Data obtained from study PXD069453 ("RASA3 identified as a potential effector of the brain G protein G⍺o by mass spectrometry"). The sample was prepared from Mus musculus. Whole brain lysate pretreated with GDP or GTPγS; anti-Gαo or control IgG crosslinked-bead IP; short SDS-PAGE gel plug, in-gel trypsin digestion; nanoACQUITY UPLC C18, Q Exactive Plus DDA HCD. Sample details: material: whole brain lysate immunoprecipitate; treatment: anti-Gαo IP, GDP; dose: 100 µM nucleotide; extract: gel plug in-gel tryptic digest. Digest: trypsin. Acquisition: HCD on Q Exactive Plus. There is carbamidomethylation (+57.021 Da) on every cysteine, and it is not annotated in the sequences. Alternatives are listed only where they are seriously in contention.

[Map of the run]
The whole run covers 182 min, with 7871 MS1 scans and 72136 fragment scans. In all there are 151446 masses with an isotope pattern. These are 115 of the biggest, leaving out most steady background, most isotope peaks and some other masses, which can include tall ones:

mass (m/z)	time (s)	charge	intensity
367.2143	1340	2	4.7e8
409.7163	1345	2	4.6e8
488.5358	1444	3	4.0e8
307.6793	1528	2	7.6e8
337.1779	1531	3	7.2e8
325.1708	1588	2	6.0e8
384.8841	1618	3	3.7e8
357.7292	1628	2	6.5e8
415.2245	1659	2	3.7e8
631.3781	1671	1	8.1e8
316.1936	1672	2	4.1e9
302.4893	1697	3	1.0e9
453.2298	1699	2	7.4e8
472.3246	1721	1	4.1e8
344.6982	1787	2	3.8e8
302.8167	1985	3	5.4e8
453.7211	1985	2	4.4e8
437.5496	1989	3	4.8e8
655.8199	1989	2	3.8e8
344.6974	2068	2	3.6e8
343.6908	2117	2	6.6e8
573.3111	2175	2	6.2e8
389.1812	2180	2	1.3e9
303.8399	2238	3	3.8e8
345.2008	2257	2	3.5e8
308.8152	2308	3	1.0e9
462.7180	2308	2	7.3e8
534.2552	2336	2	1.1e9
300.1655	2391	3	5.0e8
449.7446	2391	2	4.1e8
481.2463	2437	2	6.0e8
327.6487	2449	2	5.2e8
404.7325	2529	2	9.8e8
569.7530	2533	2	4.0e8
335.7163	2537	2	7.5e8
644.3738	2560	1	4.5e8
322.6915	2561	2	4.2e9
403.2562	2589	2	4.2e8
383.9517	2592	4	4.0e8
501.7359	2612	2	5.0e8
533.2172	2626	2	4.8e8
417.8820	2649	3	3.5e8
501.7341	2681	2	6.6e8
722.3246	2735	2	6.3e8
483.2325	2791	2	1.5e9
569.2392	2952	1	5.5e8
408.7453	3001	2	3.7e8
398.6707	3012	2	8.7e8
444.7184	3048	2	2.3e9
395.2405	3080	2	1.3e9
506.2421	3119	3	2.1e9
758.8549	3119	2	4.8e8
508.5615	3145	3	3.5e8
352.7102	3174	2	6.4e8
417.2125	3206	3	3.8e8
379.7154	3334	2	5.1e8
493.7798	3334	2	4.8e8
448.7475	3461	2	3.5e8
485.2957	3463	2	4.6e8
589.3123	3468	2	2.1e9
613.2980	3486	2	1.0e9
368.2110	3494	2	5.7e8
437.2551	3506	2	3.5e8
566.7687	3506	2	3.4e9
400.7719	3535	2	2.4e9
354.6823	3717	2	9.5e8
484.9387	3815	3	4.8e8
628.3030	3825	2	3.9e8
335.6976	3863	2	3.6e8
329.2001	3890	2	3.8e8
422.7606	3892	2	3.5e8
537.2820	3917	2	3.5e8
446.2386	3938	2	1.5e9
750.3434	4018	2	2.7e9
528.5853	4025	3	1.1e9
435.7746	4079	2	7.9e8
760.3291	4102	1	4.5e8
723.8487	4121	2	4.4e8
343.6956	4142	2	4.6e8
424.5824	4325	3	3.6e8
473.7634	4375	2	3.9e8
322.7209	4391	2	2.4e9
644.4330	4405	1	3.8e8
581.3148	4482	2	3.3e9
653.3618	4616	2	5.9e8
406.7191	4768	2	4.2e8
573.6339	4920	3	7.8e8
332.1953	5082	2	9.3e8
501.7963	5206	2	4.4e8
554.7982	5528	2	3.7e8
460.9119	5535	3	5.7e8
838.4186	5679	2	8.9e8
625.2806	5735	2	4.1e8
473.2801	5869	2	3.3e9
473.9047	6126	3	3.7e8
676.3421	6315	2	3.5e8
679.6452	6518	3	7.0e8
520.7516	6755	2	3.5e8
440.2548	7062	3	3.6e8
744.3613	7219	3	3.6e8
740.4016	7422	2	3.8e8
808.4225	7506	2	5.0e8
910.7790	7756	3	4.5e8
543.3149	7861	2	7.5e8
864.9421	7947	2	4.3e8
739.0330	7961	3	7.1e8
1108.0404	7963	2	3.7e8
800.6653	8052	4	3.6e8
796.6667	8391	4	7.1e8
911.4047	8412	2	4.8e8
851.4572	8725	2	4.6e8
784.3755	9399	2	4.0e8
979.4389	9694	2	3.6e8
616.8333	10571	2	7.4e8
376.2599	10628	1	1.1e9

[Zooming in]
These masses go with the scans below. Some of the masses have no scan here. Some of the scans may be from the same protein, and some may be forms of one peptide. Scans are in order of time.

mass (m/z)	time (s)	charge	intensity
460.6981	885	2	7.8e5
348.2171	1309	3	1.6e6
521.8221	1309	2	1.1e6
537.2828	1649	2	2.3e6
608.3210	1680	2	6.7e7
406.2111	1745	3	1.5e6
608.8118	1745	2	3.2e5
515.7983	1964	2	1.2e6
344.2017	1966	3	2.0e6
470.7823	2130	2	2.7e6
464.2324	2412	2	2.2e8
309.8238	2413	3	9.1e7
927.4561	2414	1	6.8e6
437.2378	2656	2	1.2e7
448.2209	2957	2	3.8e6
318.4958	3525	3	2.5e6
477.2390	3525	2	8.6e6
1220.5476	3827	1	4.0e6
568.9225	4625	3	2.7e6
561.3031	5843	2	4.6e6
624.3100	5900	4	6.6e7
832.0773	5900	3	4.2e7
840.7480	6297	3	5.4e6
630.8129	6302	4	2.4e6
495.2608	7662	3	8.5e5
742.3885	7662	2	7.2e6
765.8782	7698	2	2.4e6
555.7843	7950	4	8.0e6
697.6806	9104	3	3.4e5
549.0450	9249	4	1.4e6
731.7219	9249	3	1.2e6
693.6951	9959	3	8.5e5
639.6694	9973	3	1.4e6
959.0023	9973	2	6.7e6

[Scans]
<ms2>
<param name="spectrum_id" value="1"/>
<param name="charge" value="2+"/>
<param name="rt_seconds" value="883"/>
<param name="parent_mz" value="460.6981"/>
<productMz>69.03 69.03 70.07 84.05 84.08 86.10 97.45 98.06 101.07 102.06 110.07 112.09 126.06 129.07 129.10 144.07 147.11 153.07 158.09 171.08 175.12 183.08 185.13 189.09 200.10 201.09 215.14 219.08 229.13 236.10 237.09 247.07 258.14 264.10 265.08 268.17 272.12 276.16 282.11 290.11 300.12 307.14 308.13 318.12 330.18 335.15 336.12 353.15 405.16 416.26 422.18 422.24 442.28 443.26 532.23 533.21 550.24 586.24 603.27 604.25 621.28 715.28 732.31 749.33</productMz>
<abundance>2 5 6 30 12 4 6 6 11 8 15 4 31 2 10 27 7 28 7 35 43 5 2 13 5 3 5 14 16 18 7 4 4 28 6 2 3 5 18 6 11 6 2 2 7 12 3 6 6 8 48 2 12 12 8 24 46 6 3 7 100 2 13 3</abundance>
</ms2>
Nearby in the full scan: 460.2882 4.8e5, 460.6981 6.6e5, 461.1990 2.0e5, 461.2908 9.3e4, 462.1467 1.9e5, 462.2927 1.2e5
Top candidate: (ac)-EQAQSCR
Chance of being right: 90%
From: Spectrin alpha chain, non-erythrocytic 1 (Sptan1, P16546)
Annotated peaks:
ion	m/z
Imm-E-H2O	84.05
Imm-Q	101.07
Imm-E	102.06
Imm-R-NH3	112.09
a1	144.07
y1-NH3	158.09
y1	175.12
int. QA	200.10
a2	272.12
b2-H2O	282.11
b2	300.12
y2-NH3	318.12
y2	335.15
b3-H2O	353.15
y3-NH3	405.16
y3	422.18
y4-H2O	532.23
y4-NH3	533.21
y4	550.24
b5	586.24
y5-H2O	603.27
y5-NH3	604.25
y5	621.28
y6-NH3	732.31
y6	749.33

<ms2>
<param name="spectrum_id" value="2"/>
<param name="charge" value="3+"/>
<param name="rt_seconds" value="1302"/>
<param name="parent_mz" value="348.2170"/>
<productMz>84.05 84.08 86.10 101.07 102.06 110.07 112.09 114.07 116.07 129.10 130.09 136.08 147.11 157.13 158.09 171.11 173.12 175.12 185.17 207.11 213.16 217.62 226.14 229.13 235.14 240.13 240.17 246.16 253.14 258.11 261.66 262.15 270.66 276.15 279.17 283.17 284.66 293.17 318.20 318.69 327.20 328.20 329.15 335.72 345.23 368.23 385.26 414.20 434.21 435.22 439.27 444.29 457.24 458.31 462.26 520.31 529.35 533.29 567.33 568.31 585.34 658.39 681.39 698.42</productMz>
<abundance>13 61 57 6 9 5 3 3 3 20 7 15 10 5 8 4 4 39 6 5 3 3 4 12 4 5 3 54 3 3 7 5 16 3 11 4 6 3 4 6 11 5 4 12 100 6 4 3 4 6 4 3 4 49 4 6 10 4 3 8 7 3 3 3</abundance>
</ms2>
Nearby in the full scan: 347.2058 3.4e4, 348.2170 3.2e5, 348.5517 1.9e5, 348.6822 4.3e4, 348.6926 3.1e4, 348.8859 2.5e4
Top candidate: KKQEALVAR
Chance of being right: 99%
From: Spectrin alpha chain, non-erythrocytic 1 (Sptan1, P16546)
Annotated peaks:
ion	m/z
Imm-E-H2O	84.05
Imm-K-NH3	84.08
Imm-L/I	86.10
Imm-Q	101.07
Imm-E	102.06
Imm-R-NH3	112.09
b2++	129.10
y1-NH3	158.09
int. VA	171.11
y3++	173.12
y1	175.12
int. LV-CO	185.17
int. LV	213.16
y2-NH3	229.13
b2-NH3	240.17
y2	246.16
int. QE	258.11
b5-NH3++	284.66
b5++	293.17
y3-NH3	328.20
int. QEA	329.15
y3	345.23
b3-NH3	368.23
b3	385.26
int. KQEA	457.24
y4	458.31
y5	529.35
b5-H2O	567.33
b5-NH3	568.31
b5	585.34
y6	658.39
b6-NH3	681.39
b6	698.42

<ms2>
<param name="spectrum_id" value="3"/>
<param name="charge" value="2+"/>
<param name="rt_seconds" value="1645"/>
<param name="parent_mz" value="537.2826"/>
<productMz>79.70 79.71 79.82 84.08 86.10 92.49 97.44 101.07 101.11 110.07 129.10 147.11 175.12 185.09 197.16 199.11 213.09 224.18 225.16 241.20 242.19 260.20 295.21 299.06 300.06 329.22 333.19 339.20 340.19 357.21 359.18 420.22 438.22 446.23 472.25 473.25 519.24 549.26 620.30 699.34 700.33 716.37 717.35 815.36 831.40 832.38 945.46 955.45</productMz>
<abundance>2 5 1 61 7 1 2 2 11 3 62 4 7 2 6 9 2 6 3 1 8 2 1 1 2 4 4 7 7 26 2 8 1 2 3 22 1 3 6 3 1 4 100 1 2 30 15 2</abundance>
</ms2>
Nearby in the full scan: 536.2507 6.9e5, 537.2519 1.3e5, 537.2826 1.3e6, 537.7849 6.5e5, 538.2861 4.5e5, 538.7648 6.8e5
Top candidate: KLDPAQ(deam)SASR
Chance of being right: 99%
From: Spectrin alpha chain, non-erythrocytic 1 (Sptan1, P16546)
Annotated peaks:
ion	m/z
Imm-K-NH3	84.08
Imm-L/I	86.10
a1	101.11
y1	175.12
int. DP-CO	185.09
int. DP	213.09
b2-H2O	224.18
b2-NH3	225.16
b2	242.19
a3	329.22
b3-H2O	339.20
b3-NH3	340.19
b3	357.21
y7++	359.18
y4	420.22
y5	549.26
y6	620.30
y7-H2O	699.34
y7-NH3	700.33
y7	717.35
y8	832.38
y9	945.46

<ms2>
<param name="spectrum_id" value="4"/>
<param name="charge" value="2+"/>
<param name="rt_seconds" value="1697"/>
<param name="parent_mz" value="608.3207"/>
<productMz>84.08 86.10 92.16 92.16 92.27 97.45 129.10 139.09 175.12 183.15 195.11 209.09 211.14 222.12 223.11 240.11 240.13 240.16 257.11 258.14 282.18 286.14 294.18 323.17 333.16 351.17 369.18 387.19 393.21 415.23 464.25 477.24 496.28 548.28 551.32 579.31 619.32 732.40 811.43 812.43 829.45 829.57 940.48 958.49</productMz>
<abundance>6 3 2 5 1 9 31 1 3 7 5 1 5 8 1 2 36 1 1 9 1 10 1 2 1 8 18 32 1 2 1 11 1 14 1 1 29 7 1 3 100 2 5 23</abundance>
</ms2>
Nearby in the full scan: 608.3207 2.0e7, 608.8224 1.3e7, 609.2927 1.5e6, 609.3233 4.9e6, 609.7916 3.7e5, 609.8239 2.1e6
Top candidate: EKEPIAASTNR
Chance of being right: 99%
From: Spectrin alpha chain, non-erythrocytic 1 (Sptan1, P16546)
Annotated peaks:
ion	m/z
Imm-K-NH3	84.08
Imm-L/I	86.10
y1	175.12
int. PI-CO	183.15
int. PI	211.14
b2-H2O	240.13
b2	258.14
int. PIA	282.18
b3-H2O	369.18
b3	387.19
y8++	415.23
y4	477.24
y5	548.28
b5-H2O	579.31
y6	619.32
y7	732.40
y8-NH3	812.43
y8	829.45
y9-H2O	940.48
y9	958.49

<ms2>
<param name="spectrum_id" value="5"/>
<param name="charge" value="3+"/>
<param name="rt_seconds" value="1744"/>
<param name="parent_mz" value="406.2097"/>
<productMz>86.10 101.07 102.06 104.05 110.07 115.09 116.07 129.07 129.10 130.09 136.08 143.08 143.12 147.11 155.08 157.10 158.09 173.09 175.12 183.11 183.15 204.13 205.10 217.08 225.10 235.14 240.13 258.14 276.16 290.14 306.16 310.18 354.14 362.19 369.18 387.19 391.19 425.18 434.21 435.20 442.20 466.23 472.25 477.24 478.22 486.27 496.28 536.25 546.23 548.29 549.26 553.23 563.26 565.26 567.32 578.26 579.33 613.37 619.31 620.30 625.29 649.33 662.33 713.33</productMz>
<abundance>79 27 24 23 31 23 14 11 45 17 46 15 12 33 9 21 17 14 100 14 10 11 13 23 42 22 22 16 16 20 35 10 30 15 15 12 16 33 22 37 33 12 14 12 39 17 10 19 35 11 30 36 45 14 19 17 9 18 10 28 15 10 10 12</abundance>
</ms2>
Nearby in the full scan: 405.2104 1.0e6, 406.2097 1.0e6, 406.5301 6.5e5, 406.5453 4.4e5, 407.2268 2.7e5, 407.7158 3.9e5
Against scan 4, the neutral mass is about 0.98 Da heavier. Recurring here: scan 4's b2, b3 and y1. Shifted by that mass: scan 4's y4 to 478.22, y5 to 549.26, y6 to 620.30.
Top candidate: EKEPIAASTN(deam)R
Chance of being right: 99%
From: Spectrin alpha chain, non-erythrocytic 1 (Sptan1, P16546)
Annotated peaks:
ion	m/z
Imm-L/I	86.10
a1	102.06
y1-NH3	158.09
y1	175.12
b2-H2O	240.13
b2	258.14
y2	290.14
b3-H2O	369.18
b3	387.19
y3	391.19
b4-H2O	466.23
y4	478.22
y5	549.26
y6	620.30

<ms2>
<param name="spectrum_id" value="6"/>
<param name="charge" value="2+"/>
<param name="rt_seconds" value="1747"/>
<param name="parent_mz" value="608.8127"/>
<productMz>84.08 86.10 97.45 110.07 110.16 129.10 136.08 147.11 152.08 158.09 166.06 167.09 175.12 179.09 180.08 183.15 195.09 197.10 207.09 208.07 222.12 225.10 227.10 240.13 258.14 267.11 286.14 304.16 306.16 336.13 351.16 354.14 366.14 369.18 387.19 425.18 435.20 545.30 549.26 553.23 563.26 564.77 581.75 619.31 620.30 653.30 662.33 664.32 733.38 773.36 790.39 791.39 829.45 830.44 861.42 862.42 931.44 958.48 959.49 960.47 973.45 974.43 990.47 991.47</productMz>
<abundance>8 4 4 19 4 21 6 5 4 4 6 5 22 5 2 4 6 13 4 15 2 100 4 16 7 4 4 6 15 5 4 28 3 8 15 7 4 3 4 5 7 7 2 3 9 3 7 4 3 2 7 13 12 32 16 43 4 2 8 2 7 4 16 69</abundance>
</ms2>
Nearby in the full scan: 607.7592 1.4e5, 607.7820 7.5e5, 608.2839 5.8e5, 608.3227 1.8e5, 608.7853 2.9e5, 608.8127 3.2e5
The same neutral mass as scan 5, in a different charge state and at about the same time. The peaks in common include that scan's b2, b3, y1, y5 and y6.
Top candidate: EKEPIAASTN(deam)R
Chance of being right: 95%
From: Spectrin alpha chain, non-erythrocytic 1 (Sptan1, P16546)
Annotated peaks:
ion	m/z
Imm-K-NH3	84.08
Imm-L/I	86.10
y1-NH3	158.09
y1	175.12
b2-H2O	240.13
b2	258.14
b3-H2O	369.18
b3	387.19
y5	549.26
y6	620.30
y7	733.38
y8	830.44
y9	959.49

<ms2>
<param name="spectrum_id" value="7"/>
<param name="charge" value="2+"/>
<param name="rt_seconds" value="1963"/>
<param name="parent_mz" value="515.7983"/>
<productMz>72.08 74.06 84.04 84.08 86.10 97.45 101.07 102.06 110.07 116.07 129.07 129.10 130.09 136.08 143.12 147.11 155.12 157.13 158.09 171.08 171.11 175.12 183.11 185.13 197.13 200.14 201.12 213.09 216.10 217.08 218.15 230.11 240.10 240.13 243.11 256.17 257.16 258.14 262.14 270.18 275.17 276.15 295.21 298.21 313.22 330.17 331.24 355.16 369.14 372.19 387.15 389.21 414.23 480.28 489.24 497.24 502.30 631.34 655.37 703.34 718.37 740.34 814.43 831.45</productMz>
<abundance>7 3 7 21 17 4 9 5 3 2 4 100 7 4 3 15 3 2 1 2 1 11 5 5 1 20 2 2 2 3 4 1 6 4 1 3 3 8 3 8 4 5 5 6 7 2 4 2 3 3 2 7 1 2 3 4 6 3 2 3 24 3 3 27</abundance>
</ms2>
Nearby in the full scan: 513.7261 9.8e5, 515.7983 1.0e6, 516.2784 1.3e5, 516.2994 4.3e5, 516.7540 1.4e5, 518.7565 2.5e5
Top candidate: AKLSELNQK
Chance of being right: 99%
From: Spectrin alpha chain, non-erythrocytic 1 (Sptan1, P16546)
Annotated peaks:
ion	m/z
Imm-E-H2O	84.04
Imm-K-NH3	84.08
Imm-L/I	86.10
Imm-Q	101.07
Imm-E	102.06
y1-H2O	129.10
y1-NH3	130.09
y1	147.11
b2-NH3	183.11
b2	200.14
y2-H2O	257.16
y2-NH3	258.14
y2	275.17
b3-H2O	295.21
b3	313.22
int. LSE	330.17
y3-NH3	372.19
y3	389.21
y8++	480.28
y4	502.30
y5	631.34
y6	718.37
y7-NH3	814.43
y7	831.45

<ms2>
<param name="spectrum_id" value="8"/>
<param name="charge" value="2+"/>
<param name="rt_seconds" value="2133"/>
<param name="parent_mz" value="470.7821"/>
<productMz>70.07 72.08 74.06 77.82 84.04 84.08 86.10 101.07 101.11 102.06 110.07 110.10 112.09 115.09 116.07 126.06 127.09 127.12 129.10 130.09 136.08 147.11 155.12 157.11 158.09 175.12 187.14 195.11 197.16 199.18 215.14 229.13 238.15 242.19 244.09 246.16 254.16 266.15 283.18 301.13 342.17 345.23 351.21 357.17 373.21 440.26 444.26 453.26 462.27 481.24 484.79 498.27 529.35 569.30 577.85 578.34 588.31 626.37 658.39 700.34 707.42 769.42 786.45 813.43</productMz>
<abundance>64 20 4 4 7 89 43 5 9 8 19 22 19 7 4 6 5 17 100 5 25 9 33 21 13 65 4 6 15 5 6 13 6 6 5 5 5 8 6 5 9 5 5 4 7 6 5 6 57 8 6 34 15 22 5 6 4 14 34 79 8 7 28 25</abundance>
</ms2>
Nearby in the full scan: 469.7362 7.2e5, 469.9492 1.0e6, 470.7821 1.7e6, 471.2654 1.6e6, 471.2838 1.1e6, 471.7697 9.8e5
Compared with scan 2, this peptide measures about 102.08 Da lighter. Recurring here: scan 2's y1, y2, y3, y5 and y6. Moved by the same mass: that scan's b3 to 283.18 (b2 here).
Top candidate: (+26)-KQEALVAR
Chance of being right: 90%
From: Spectrin alpha chain, non-erythrocytic 1 (Sptan1, P16546)
Annotated peaks:
ion	m/z
Imm-V	72.08
Imm-E-H2O	84.04
Imm-K-NH3	84.08
Imm-L/I	86.10
Imm-Q	101.07
Imm-K	101.11
Imm-E	102.06
Imm-R-NH3	112.09
a1	127.12
b1	155.12
y1-H2O	157.11
y1-NH3	158.09
y1	175.12
y2-NH3	229.13
y2	246.16
b2-NH3	266.15
b2	283.18
y3	345.23
p-NH3++	462.27
y5	529.35
y6	658.39
y7-NH3	769.42
y7	786.45

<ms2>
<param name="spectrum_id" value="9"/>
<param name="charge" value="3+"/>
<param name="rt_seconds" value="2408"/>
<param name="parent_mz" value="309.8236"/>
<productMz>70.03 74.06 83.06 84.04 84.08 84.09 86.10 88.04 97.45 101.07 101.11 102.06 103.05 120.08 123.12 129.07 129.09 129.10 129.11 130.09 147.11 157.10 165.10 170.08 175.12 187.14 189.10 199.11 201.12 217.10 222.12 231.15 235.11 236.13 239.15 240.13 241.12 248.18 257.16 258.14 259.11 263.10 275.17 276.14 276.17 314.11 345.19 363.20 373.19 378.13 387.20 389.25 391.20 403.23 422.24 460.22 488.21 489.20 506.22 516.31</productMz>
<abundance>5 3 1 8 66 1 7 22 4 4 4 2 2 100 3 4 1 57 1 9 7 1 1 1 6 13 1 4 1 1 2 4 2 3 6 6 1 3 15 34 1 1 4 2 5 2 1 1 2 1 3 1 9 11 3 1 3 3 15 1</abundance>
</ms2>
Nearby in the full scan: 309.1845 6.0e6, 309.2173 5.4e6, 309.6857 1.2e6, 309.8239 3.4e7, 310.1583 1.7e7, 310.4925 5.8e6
Top candidate: KFDDFQK
Chance of being right: 99%
From: Spectrin alpha chain, non-erythrocytic 1 (Sptan1, P16546)
Annotated peaks:
ion	m/z
y1++	74.06
Imm-Q-NH3	84.04
Imm-K-NH3	84.08
Imm-D	88.04
Imm-Q	101.07
a1	101.11
Imm-F	120.08
y1-H2O	129.10
y1-NH3	130.09
y1	147.11
int. FD-CO	235.11
a2	248.18
y2-H2O	257.16
y2-NH3	258.14
int. FD	263.10
y2	275.17
int. FQ	276.14
b2	276.17
a3	363.20
b3-H2O	373.19
int. FDD	378.13
b3	391.20
y3	422.24
b4-H2O	488.21
b4-NH3	489.20
b4	506.22

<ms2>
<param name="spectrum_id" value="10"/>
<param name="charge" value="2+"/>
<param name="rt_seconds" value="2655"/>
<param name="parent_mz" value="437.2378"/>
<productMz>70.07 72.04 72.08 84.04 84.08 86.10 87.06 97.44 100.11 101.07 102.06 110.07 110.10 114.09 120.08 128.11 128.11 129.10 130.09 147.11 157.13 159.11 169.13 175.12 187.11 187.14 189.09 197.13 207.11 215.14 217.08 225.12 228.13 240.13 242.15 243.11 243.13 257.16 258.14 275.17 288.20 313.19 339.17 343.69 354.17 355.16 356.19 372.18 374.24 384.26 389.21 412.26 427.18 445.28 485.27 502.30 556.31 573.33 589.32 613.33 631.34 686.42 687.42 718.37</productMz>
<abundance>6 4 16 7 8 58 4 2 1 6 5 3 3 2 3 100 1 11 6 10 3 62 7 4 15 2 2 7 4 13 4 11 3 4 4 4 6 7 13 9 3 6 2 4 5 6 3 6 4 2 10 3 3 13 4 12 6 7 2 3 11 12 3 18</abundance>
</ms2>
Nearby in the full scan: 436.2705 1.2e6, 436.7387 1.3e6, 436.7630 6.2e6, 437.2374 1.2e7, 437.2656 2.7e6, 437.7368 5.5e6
Compared with scan 7, this peptide measures about 157.12 Da lighter. Recurring here: that scan's y1, y2, y3, y4, y5 and y6.
Top candidate: (ac)-LSELNQK
Chance of being right: 90%
From: Spectrin alpha chain, non-erythrocytic 1 (Sptan1, P16546)
Annotated peaks:
ion	m/z
Imm-E-H2O	84.04
Imm-K-NH3	84.08
Imm-L/I	86.10
Imm-N	87.06
Imm-Q	101.07
Imm-E	102.06
a1	128.11
y1-H2O	129.10
y1-NH3	130.09
y1	147.11
int. SE-CO	189.09
a2	215.14
int. SE	217.08
b2-H2O	225.12
int. LN	228.13
int. NQ	243.11
b2	243.13
y2-H2O	257.16
y2-NH3	258.14
y2	275.17
b3-H2O	354.17
int. LNQ	356.19
y3	389.21
y4	502.30
y5-H2O	613.33
y5	631.34
y6	718.37

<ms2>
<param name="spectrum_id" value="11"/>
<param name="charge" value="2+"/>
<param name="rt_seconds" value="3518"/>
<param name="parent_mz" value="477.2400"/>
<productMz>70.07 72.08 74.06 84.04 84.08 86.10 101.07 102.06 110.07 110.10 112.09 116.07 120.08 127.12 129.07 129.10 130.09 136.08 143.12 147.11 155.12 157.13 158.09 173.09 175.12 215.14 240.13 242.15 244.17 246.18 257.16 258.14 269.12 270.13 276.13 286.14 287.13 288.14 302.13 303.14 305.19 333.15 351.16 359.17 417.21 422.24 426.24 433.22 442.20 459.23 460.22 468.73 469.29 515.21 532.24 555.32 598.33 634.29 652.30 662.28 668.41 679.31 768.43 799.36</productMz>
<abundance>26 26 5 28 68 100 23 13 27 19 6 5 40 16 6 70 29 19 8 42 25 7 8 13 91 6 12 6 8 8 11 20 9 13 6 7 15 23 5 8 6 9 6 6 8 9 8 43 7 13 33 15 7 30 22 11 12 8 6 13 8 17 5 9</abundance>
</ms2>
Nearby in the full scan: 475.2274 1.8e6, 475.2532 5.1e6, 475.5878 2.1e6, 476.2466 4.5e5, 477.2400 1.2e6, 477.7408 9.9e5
Compared with scan 9, this peptide measures about 26.02 Da heavier. The peaks in common include scan 9's y1 and y3. Moved by the same mass: scan 9's b3 to 417.21, b4 to 532.24.
Top candidate: (+26)-KFDDFQK
Chance of being right: 90%
From: Spectrin alpha chain, non-erythrocytic 1 (Sptan1, P16546)
Annotated peaks:
ion	m/z
Imm-Q-NH3	84.04
Imm-K-NH3	84.08
Imm-Q	101.07
Imm-F	120.08
a1	127.12
y1-H2O	129.10
y1-NH3	130.09
y1	147.11
b1	155.12
y2-H2O	257.16
y2-NH3	258.14
b3	417.21
y3	422.24
p-NH3++	468.73
b4-NH3	515.21
b4	532.24
b5-NH3	662.28
b5	679.31
y6	799.36

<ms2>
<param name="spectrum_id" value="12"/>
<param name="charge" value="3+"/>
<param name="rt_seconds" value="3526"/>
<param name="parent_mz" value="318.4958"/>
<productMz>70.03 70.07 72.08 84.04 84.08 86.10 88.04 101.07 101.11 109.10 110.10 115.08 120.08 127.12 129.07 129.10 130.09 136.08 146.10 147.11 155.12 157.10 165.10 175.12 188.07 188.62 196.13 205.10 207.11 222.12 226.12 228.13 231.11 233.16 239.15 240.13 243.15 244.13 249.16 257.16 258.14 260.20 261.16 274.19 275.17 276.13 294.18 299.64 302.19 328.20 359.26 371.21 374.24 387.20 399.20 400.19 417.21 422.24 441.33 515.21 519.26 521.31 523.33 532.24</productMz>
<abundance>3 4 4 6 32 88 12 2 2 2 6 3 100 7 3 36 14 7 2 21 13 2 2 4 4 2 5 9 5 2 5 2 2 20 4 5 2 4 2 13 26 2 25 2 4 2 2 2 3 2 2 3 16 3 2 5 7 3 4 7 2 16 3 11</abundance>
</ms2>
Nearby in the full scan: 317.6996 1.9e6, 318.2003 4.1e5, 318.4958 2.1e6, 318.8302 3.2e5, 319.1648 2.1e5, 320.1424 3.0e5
Same neutral mass as scan 11, in a different charge state and at about the same time. Shared peaks include that scan's b1, b3, b4, y1 and y3.
Top candidate: (+26)-KFDDFQK
Chance of being right: 90%
From: Spectrin alpha chain, non-erythrocytic 1 (Sptan1, P16546)
Annotated peaks:
ion	m/z
Imm-Q-NH3	84.04
Imm-K-NH3	84.08
Imm-D	88.04
Imm-Q	101.07
Imm-K	101.11
Imm-F	120.08
a1	127.12
y1-H2O	129.10
y1-NH3	130.09
y1	147.11
b1	155.12
y2-H2O	257.16
y2-NH3	258.14
a2	274.19
y2	275.17
b2	302.19
b3-H2O	399.20
y6++	400.19
b3	417.21
y3	422.24
b4-NH3	515.21
y4-H2O	519.26
b4	532.24

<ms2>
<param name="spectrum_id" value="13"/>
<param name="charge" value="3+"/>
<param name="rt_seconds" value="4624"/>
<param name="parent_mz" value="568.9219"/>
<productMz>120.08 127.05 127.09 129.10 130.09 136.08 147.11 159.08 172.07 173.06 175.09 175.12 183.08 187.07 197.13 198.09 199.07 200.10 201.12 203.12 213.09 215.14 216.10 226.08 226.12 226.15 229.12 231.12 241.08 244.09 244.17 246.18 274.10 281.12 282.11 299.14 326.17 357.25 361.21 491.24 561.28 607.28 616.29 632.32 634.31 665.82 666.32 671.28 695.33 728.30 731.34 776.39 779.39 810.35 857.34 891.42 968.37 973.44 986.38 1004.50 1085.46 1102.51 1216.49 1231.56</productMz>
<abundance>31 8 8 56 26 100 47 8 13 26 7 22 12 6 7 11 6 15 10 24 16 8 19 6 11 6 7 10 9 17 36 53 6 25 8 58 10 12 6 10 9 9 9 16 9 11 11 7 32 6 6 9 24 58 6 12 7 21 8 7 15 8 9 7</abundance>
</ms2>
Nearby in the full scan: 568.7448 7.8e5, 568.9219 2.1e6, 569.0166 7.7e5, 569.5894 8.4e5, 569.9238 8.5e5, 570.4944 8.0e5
Top candidate: GN(deam)AMVEEGHFAAEDVK
Chance of being right: 98%
From: Spectrin alpha chain, non-erythrocytic 1 (Sptan1, P16546)
Annotated peaks:
ion	m/z
Imm-F	120.08
y1-H2O	129.10
y1-NH3	130.09
y1	147.11
b2	173.06
a3	216.10
b3-H2O	226.08
b3	244.09
y2	246.18
y3	361.21
y5	561.28
y11-H2O++	607.28
y11++	616.29
y6	632.32
y12++	665.82
y12++ iso1	666.32
y13++	731.34
y7	779.39
y10	1102.51
y11	1231.56

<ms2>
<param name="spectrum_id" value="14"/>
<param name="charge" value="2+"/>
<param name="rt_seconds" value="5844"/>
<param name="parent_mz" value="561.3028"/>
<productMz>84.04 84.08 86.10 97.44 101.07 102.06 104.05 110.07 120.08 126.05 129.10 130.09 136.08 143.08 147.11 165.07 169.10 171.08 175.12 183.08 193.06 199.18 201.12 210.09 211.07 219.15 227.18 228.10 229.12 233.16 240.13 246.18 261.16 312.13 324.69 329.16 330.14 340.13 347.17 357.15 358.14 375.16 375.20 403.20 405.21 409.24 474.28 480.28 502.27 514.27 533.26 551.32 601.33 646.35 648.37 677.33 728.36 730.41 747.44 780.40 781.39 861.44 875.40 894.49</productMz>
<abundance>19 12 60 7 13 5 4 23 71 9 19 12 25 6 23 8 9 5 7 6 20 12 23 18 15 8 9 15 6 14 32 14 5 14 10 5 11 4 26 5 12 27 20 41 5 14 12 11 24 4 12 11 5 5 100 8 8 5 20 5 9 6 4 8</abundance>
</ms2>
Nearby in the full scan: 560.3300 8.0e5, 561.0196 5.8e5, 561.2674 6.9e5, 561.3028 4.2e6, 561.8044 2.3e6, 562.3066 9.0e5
Top candidate: (ac)-QGFVPAAYVK
Chance of being right: 75%
From: Spectrin alpha chain, non-erythrocytic 1 (Sptan1, P16546), if the peptide is right
Annotated peaks:
ion	m/z
Imm-Q-NH3	84.04
Imm-K-NH3	84.08
Imm-Q	101.07
Imm-F	120.08
y1-H2O	129.10
y1-NH3	130.09
Imm-Y	136.08
a1	143.08
y1	147.11
int. PA	169.10
b1	171.08
b2-H2O	210.09
b2-NH3	211.07
b2	228.10
int. PAA	240.13
y2	246.18
y6++	324.69
a3	347.17
b3-H2O	357.15
b3-NH3	358.14
b3	375.16
int. PAAY	403.20
int. AAYV	405.21
y3	409.24
y4	480.28
int. PAAYV	502.27
y5	551.32
y6	648.37
y7-NH3	730.41
y7	747.44

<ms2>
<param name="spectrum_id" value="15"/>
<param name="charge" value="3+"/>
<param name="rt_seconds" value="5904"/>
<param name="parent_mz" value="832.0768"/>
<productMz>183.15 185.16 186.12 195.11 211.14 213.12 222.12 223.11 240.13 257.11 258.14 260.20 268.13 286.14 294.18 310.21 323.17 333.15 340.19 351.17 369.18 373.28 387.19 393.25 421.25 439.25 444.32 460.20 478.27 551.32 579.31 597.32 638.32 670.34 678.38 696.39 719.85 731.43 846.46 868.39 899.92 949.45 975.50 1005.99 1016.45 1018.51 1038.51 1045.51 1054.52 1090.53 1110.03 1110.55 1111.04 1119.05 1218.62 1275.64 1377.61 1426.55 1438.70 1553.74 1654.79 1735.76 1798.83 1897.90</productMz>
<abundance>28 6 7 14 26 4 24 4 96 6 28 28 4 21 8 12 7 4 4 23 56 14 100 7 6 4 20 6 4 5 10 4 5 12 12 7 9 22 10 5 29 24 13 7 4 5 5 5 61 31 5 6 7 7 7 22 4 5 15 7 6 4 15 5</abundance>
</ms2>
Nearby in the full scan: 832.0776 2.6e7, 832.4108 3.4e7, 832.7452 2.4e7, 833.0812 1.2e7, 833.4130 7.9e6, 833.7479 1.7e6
Top candidate: EKEPIVGSTDYGKDEDSAEALLK
Chance of being right: 99%
From: Spectrin alpha chain, non-erythrocytic 1 (Sptan1, P16546)
Annotated peaks:
ion	m/z
int. PI-CO	183.15
int. GK	186.12
int. PI	211.14
b2-H2O	240.13
b2	258.14
y2	260.20
int. PIV	310.21
b6-NH3++	340.19
b3-H2O	369.18
y3	373.28
b3	387.19
int. EPIV	439.25
y4	444.32
b5-H2O	579.31
b5	597.32
y12++	638.32
b6-H2O	678.38
b6	696.39
y13++	719.85
y7	731.43
y8	846.46
y17++	899.92
y18++	949.45
y9	975.50
y19++	1005.99
b10-H2O	1038.51
y20-H2O++	1045.51
y20++	1054.52
y10	1090.53
y21++	1119.05
y11	1218.62
y12	1275.64
y13	1438.70
y14	1553.74
y15	1654.79
y17	1798.83
y18	1897.90

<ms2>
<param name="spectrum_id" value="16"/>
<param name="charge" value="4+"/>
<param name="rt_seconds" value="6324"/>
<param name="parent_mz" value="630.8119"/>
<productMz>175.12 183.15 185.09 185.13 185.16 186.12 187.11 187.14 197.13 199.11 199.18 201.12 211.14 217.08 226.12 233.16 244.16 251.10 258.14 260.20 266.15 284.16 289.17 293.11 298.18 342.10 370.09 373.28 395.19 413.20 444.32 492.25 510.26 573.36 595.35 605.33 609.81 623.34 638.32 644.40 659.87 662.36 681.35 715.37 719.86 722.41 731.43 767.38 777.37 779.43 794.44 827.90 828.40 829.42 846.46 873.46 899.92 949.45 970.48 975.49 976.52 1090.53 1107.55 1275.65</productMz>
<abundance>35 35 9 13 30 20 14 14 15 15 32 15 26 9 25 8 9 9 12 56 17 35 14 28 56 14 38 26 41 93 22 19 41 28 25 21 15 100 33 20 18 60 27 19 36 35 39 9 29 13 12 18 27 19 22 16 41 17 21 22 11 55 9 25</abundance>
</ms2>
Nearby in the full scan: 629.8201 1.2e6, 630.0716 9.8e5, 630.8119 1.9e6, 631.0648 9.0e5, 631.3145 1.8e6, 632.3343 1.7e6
Compared with scan 15, the neutral mass is about 26.01 Da heavier. Recurring here: scan 15's y8, y9, y10, y12, y12++, y13++, y17++ and y18++. Moved by the same mass: scan 15's b2 to 284.16, b3 to 413.20, b5 to 623.34, b6 to 722.41.
Top candidate: (+26)-EKEPIVGSTDYGKDEDSAEALLK
Chance of being right: 90%
From: Spectrin alpha chain, non-erythrocytic 1 (Sptan1, P16546)
Annotated peaks:
ion	m/z
int. PI-CO	183.15
int. AL	185.13
int. GK	186.12
y3++	187.14
int. PI	211.14
int. TD	217.08
int. KE	258.14
y2	260.20
b2-H2O	266.15
b2	284.16
y3	373.28
b3-H2O	395.19
b3	413.20
y4	444.32
b4-H2O	492.25
b4	510.26
y5	573.36
a5	595.35
b5-H2O	605.33
y11++	609.81
b5	623.34
y12++	638.32
y6	644.40
y13++	719.86
b6	722.41
y7	731.43
y14++	777.37
b7	779.43
y15++	827.90
y15++ iso1	828.40
y8-NH3	829.42
y8	846.46
y17++	899.92
y18++	949.45
y9	975.49
y10	1090.53
y12	1275.65

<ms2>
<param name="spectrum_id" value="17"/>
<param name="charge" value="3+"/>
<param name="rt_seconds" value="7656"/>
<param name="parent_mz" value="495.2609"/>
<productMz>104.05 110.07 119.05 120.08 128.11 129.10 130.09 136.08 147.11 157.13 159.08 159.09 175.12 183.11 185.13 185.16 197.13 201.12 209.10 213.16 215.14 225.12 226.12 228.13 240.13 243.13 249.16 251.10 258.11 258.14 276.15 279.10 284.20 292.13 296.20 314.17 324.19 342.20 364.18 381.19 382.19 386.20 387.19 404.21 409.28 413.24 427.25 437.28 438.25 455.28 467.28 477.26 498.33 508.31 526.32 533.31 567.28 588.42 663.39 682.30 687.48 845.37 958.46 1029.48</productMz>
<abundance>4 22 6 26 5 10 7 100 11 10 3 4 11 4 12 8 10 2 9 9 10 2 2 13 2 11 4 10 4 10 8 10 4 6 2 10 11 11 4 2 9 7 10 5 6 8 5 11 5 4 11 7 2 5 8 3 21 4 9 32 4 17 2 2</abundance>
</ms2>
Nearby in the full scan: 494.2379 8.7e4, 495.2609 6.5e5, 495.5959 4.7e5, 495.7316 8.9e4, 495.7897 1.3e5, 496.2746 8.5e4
Top candidate: ELVLALYDYQEK
Chance of being right: 99%
From: Spectrin alpha chain, non-erythrocytic 1 (Sptan1, P16546)
Annotated peaks:
ion	m/z
y1-H2O	129.10
y1-NH3	130.09
Imm-Y	136.08
y1	147.11
int. LA-CO	157.13
int. LA	185.13
int. LV-CO	185.16
int. LV	213.16
a2	215.14
b2-H2O	225.12
b2	243.13
int. YD-CO	251.10
int. QE	258.11
y2-H2O	258.14
y2	276.15
int. YD	279.10
int. VLA	284.20
int. YQ	292.13
b3-H2O	324.19
b3	342.20
y3-H2O	386.20
y3-NH3	387.19
y3	404.21
b4-H2O	437.28
b4	455.28
a5	498.33
b5-H2O	508.31
b5	526.32
y4	567.28
y5	682.30
y6	845.37
y7	958.46
y8	1029.48

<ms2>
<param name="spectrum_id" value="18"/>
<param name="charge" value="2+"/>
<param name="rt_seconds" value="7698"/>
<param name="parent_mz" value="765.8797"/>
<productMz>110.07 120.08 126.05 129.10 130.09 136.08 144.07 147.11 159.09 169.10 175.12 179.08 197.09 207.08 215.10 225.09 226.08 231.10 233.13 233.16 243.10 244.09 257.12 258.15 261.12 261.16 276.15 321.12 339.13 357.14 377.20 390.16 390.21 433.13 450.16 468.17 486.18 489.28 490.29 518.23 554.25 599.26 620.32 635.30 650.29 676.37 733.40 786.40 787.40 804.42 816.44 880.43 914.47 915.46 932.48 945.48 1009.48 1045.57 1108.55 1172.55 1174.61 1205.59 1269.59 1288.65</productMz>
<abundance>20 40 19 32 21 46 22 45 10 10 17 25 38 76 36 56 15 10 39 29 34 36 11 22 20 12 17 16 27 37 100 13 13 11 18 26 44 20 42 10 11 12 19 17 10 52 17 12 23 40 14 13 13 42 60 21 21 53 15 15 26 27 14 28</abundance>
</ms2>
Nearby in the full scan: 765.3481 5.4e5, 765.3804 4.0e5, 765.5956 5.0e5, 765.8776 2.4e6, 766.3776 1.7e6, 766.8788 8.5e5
Top candidate: (ac)-EANELQQWITEK
Chance of being right: 80%
From: Spectrin alpha chain, non-erythrocytic 1 (Sptan1, P16546), if the peptide is right
Annotated peaks:
ion	m/z
y1-H2O	129.10
y1-NH3	130.09
a1	144.07
y1	147.11
Imm-W	159.09
a2	215.10
b2-H2O	225.09
int. NE-H2O	226.08
int. TE	231.10
b2	243.10
int. NE	244.09
int. QQ	257.12
y2-H2O	258.15
y2	276.15
b3-H2O	339.13
b3	357.14
y3	377.20
b4-H2O	468.17
b4	486.18
y4	490.29
b5	599.26
y5	676.37
y6-NH3	787.40
y6	804.42
y7-H2O	914.47
y7-NH3	915.46
y7	932.48
y8	1045.57
y9	1174.61
y10	1288.65

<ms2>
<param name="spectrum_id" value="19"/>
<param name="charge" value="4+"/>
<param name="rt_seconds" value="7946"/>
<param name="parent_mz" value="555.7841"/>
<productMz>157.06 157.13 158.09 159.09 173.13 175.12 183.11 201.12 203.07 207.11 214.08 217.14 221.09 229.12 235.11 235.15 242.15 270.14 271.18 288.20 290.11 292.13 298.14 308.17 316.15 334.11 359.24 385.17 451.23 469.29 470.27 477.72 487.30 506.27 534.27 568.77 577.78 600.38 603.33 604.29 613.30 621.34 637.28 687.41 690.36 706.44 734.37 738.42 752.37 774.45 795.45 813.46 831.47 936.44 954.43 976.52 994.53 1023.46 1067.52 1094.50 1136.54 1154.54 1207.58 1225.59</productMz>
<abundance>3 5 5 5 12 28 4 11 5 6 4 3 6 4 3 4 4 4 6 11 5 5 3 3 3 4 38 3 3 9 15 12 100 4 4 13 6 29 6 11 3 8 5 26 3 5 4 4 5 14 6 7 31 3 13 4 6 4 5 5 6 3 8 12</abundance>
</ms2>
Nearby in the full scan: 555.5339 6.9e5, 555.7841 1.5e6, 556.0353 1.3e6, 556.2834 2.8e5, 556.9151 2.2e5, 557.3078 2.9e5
Top candidate: (carb)-KHEALMSDLSAYGSSIQALR
Chance of being right: 80%
From: Spectrin alpha chain, non-erythrocytic 1 (Sptan1, P16546), if the peptide is right
Annotated peaks:
ion	m/z
y1-NH3	158.09
int. LS-CO	173.13
y1	175.12
int. LS-H2O	183.11
int. LS	201.12
int. SD	203.07
int. AY-CO	207.11
int. YG	221.09
int. DL	229.12
int. AY	235.11
int. IQ	242.15
y2-NH3	271.18
y2	288.20
int. AYG	292.13
int. SDL-H2O	298.14
int. SDL	316.15
int. MSD	334.11
y3	359.24
int. HEAL	451.23
y4-H2O	469.29
y4-NH3	470.27
y4	487.30
y5	600.38
y6	687.41
y7	774.45
y8-H2O	813.46
y8	831.47
y9-H2O	976.52
y9	994.53

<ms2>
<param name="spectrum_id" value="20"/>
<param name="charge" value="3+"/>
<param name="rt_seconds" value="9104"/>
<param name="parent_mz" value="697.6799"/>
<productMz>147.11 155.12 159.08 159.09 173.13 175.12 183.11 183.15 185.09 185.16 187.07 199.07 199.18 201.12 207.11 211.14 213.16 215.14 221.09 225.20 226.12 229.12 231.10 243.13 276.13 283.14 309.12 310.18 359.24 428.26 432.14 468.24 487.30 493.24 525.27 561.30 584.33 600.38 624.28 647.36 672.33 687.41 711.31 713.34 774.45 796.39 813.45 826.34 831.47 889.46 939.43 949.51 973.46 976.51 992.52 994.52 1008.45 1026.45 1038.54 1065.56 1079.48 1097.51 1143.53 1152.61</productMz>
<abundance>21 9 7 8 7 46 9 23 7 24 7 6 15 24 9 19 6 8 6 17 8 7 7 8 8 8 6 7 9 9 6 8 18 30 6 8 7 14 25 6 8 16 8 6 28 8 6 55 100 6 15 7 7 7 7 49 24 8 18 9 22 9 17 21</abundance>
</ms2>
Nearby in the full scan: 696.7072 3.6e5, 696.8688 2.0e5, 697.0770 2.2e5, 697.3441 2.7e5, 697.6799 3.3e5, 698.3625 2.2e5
Top candidate: (ac)-HEALMSDLSAYGSSIQALR
Chance of being right: 75%
From: Spectrin alpha chain, non-erythrocytic 1 (Sptan1, P16546), if the peptide is right
Annotated peaks:
ion	m/z
int. SA	159.08
int. LS-CO	173.13
y1	175.12
int. LS-H2O	183.11
int. LS	201.12
int. YG	221.09
int. DL	229.12
b2	309.12
y3	359.24
y4	487.30
b4	493.24
y5	600.38
b5	624.28
y6	687.41
b6	711.31
y7	774.45
y8-H2O	813.45
b7	826.34
y8	831.47
b8	939.43
y9-H2O	976.51
y9	994.52
b9-H2O	1008.45
b9	1026.45
y10	1065.56
b10-H2O	1079.48
b10	1097.51
y11	1152.61

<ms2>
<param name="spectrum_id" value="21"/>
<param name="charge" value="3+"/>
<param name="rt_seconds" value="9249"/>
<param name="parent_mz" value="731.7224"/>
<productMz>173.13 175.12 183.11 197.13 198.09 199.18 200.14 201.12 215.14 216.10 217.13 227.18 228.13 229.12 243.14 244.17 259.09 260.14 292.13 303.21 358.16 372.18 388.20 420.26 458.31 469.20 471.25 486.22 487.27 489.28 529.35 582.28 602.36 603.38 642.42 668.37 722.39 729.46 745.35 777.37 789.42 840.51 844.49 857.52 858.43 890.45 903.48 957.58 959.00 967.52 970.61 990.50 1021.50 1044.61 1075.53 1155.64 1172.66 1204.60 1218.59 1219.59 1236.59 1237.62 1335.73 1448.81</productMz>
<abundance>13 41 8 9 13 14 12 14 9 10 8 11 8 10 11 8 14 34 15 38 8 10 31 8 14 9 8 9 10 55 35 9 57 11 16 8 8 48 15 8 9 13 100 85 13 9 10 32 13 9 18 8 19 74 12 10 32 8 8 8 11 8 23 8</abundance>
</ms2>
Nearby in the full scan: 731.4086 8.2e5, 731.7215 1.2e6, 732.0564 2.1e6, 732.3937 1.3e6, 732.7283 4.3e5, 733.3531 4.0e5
Top candidate: MKQVEELYQSLLELGEKR
Chance of being right: 99%
From: Spectrin alpha chain, non-erythrocytic 1 (Sptan1, P16546)
Annotated peaks:
ion	m/z
int. SL-CO	173.13
y1	175.12
int. SL-H2O	183.11
int. QS-H2O	198.09
int. LL-CO	199.18
int. QV-CO	200.14
int. SL	201.12
int. EL-CO	215.14
int. QS	216.10
int. LL	227.18
int. QV	228.13
int. VE	229.12
int. EL	243.14
int. EE	259.09
b2	260.14
int. YQ	292.13
y2	303.21
int. VEE	358.16
int. EEL	372.18
b3	388.20
int. QVEE	486.22
b4	487.27
y4	489.28
y5	602.36
y11++	668.37
b6	745.35
y13++	789.42
y7	844.49
b7	858.43
y15++	903.48
y8	957.58
y16-NH3++	959.00
y16++	967.52
b8	1021.50
y9	1044.61
y10-NH3	1155.64
y10	1172.66
b10-H2O	1218.59
b10-H2O iso1	1219.59
b10	1236.59
y11	1335.73
y12	1448.81

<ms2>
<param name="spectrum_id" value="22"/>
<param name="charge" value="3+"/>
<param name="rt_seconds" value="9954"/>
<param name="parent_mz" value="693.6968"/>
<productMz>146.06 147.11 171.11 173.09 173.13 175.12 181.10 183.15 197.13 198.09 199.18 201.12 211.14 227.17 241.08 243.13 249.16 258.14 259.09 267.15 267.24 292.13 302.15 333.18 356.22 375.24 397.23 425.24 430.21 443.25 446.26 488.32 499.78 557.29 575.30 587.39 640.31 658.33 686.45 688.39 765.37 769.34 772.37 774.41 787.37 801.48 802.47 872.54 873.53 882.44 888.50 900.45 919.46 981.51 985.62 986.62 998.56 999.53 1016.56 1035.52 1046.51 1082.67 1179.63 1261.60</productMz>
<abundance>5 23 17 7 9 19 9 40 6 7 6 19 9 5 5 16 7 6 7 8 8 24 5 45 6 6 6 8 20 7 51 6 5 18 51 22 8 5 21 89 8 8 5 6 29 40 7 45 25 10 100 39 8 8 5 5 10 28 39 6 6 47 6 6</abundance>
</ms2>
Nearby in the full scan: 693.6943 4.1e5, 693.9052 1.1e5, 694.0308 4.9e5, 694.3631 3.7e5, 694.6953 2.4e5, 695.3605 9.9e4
Top candidate: (+26)-M(ox)KQVEELYQSLLELGEK
Chance of being right: 55%
From: Spectrin alpha chain, non-erythrocytic 1 (Sptan1, P16546), if the peptide is right
Annotated peaks:
ion	m/z
a1	146.06
y1	147.11
int. LG	171.11
int. SL-CO	173.13
int. LL-CO	199.18
int. SL	201.12
int. LL	227.17
int. EE-H2O	241.08
int. EL	243.13
y2-H2O	258.14
int. EE	259.09
int. YQ	292.13
b2	302.15
y3	333.18
int. LLE	356.22
b3	430.21
int. SLLE	443.25
y4	446.26
y9-H2O++	499.78
y5-H2O	557.29
y5	575.30
b5-H2O	640.31
b5	658.33
y6	688.39
b6	787.37
y7	801.48
b7-H2O	882.44
y8	888.50
b7	900.45
y9-H2O	998.56
y9-NH3	999.53
y9	1016.56
y10	1179.63

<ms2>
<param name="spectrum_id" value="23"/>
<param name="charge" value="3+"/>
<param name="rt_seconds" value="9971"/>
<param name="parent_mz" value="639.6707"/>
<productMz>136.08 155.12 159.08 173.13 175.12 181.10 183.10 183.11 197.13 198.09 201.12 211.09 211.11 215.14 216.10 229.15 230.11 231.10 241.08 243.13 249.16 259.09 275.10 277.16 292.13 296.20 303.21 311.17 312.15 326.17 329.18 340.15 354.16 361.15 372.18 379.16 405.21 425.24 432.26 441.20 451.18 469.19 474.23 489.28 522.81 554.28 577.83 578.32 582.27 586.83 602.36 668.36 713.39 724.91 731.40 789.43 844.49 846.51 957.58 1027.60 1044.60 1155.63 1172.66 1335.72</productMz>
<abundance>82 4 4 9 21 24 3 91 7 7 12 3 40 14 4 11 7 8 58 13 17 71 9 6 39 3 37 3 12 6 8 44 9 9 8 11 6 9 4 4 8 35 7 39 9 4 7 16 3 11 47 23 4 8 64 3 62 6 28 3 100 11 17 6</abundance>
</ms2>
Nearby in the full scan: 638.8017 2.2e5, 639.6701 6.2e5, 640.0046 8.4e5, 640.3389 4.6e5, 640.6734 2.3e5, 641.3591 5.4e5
Relative to scan 21, this peptide measures about 276.16 Da lighter. Shared peaks include scan 21's y5, y7, y8, y9, y10, y11, y11++ and y13++. Moved by the same mass: scan 21's b4 to 211.11 (b2 here), b6 to 469.19 (b4 here), b7 to 582.27 (b5 here).
Top candidate: (pyro)-QVEELYQSLLELGEKR
Chance of being right: 99%
From: Spectrin alpha chain, non-erythrocytic 1 (Sptan1, P16546)
Annotated peaks:
ion	m/z
Imm-Y	136.08
int. SL-CO	173.13
y1	175.12
a2	183.11
int. QS-H2O	198.09
int. SL	201.12
b2	211.11
int. EL-CO	215.14
int. QS	216.10
int. EE-CO	231.10
int. EE-H2O	241.08
int. EL	243.13
int. LY-CO	249.16
int. EE	259.09
int. LY	277.16
int. YQ	292.13
y2	303.21
int. QSL-H2O	311.17
a3	312.15
int. QSL	329.18
b3	340.15
int. EEL-H2O	354.16
int. YQS-H2O	361.15
int. EEL	372.18
int. YQS	379.16
int. LYQ	405.21
y3	432.26
a4	441.20
b4-H2O	451.18
b4	469.19
y4	489.28
y9++	522.81
a5	554.28
y10-H2O++	577.83
y10-NH3++	578.32
b5	582.27
y10++	586.83
y5	602.36
y11++	668.36
y6-H2O	713.39
y12++	724.91
y6	731.40
y13++	789.43
y7	844.49
y8	957.58
y9	1044.60
y10-NH3	1155.63
y10	1172.66
y11	1335.72

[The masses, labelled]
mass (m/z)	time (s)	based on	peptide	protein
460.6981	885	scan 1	(ac)-EQAQSCR	Sptan1
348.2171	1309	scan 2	KKQEALVAR	Sptan1
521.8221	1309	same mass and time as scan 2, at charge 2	KKQEALVAR	Sptan1
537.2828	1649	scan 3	KLDPAQ(deam)SASR	Sptan1
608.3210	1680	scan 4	EKEPIAASTNR	Sptan1
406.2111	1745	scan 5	EKEPIAASTN(deam)R	Sptan1
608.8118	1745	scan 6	EKEPIAASTN(deam)R	Sptan1
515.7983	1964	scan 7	AKLSELNQK	Sptan1
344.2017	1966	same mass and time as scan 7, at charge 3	AKLSELNQK	Sptan1
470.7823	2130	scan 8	(+26)-KQEALVAR	Sptan1
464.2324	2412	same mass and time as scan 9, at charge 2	KFDDFQK	Sptan1
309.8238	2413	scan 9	KFDDFQK	Sptan1
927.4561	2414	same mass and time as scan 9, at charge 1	KFDDFQK	Sptan1
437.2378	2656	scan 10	(ac)-LSELNQK	Sptan1
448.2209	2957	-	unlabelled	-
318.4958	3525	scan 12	(+26)-KFDDFQK	Sptan1
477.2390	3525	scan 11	(+26)-KFDDFQK	Sptan1
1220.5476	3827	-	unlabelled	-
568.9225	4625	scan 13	GN(deam)AMVEEGHFAAEDVK	Sptan1
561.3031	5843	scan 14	(ac)-QGFVPAAYVK (uncertain)	Sptan1, if the peptide is right
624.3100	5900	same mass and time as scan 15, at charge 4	EKEPIVGSTDYGKDEDSAEALLK	Sptan1
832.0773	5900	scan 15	EKEPIVGSTDYGKDEDSAEALLK	Sptan1
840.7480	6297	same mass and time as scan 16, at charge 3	(+26)-EKEPIVGSTDYGKDEDSAEALLK	Sptan1
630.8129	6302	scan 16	(+26)-EKEPIVGSTDYGKDEDSAEALLK	Sptan1
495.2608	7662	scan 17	ELVLALYDYQEK	Sptan1
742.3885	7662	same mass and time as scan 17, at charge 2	ELVLALYDYQEK	Sptan1
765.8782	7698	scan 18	(ac)-EANELQQWITEK (uncertain)	Sptan1, if the peptide is right
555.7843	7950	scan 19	(carb)-KHEALMSDLSAYGSSIQALR (uncertain)	Sptan1, if the peptide is right
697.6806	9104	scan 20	(ac)-HEALMSDLSAYGSSIQALR (uncertain)	Sptan1, if the peptide is right
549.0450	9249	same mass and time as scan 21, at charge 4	MKQVEELYQSLLELGEKR	Sptan1
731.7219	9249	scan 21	MKQVEELYQSLLELGEKR	Sptan1
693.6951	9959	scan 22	(+26)-M(ox)KQVEELYQSLLELGEK (uncertain)	Sptan1, if the peptide is right
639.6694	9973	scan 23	(pyro)-QVEELYQSLLELGEKR	Sptan1
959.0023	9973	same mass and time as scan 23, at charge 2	(pyro)-QVEELYQSLLELGEKR	Sptan1

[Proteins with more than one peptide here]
- Scans 1, 2, 3, 4, 5, 6, 7, 8, 9, 10, 11, 12, 13, 15, 16, 17, 21 and 23: 13 peptides of Spectrin alpha chain, non-erythrocytic 1 (Sptan1, P16546). These scans cover residues 757-765, 802-812, 847-871, 908-930, 951-957, 970-981, 1023-1032, 1066-1083 and 1132-1138 of its 2472 residues. Scans 14, 18, 19, 20 and 22 may belong here too.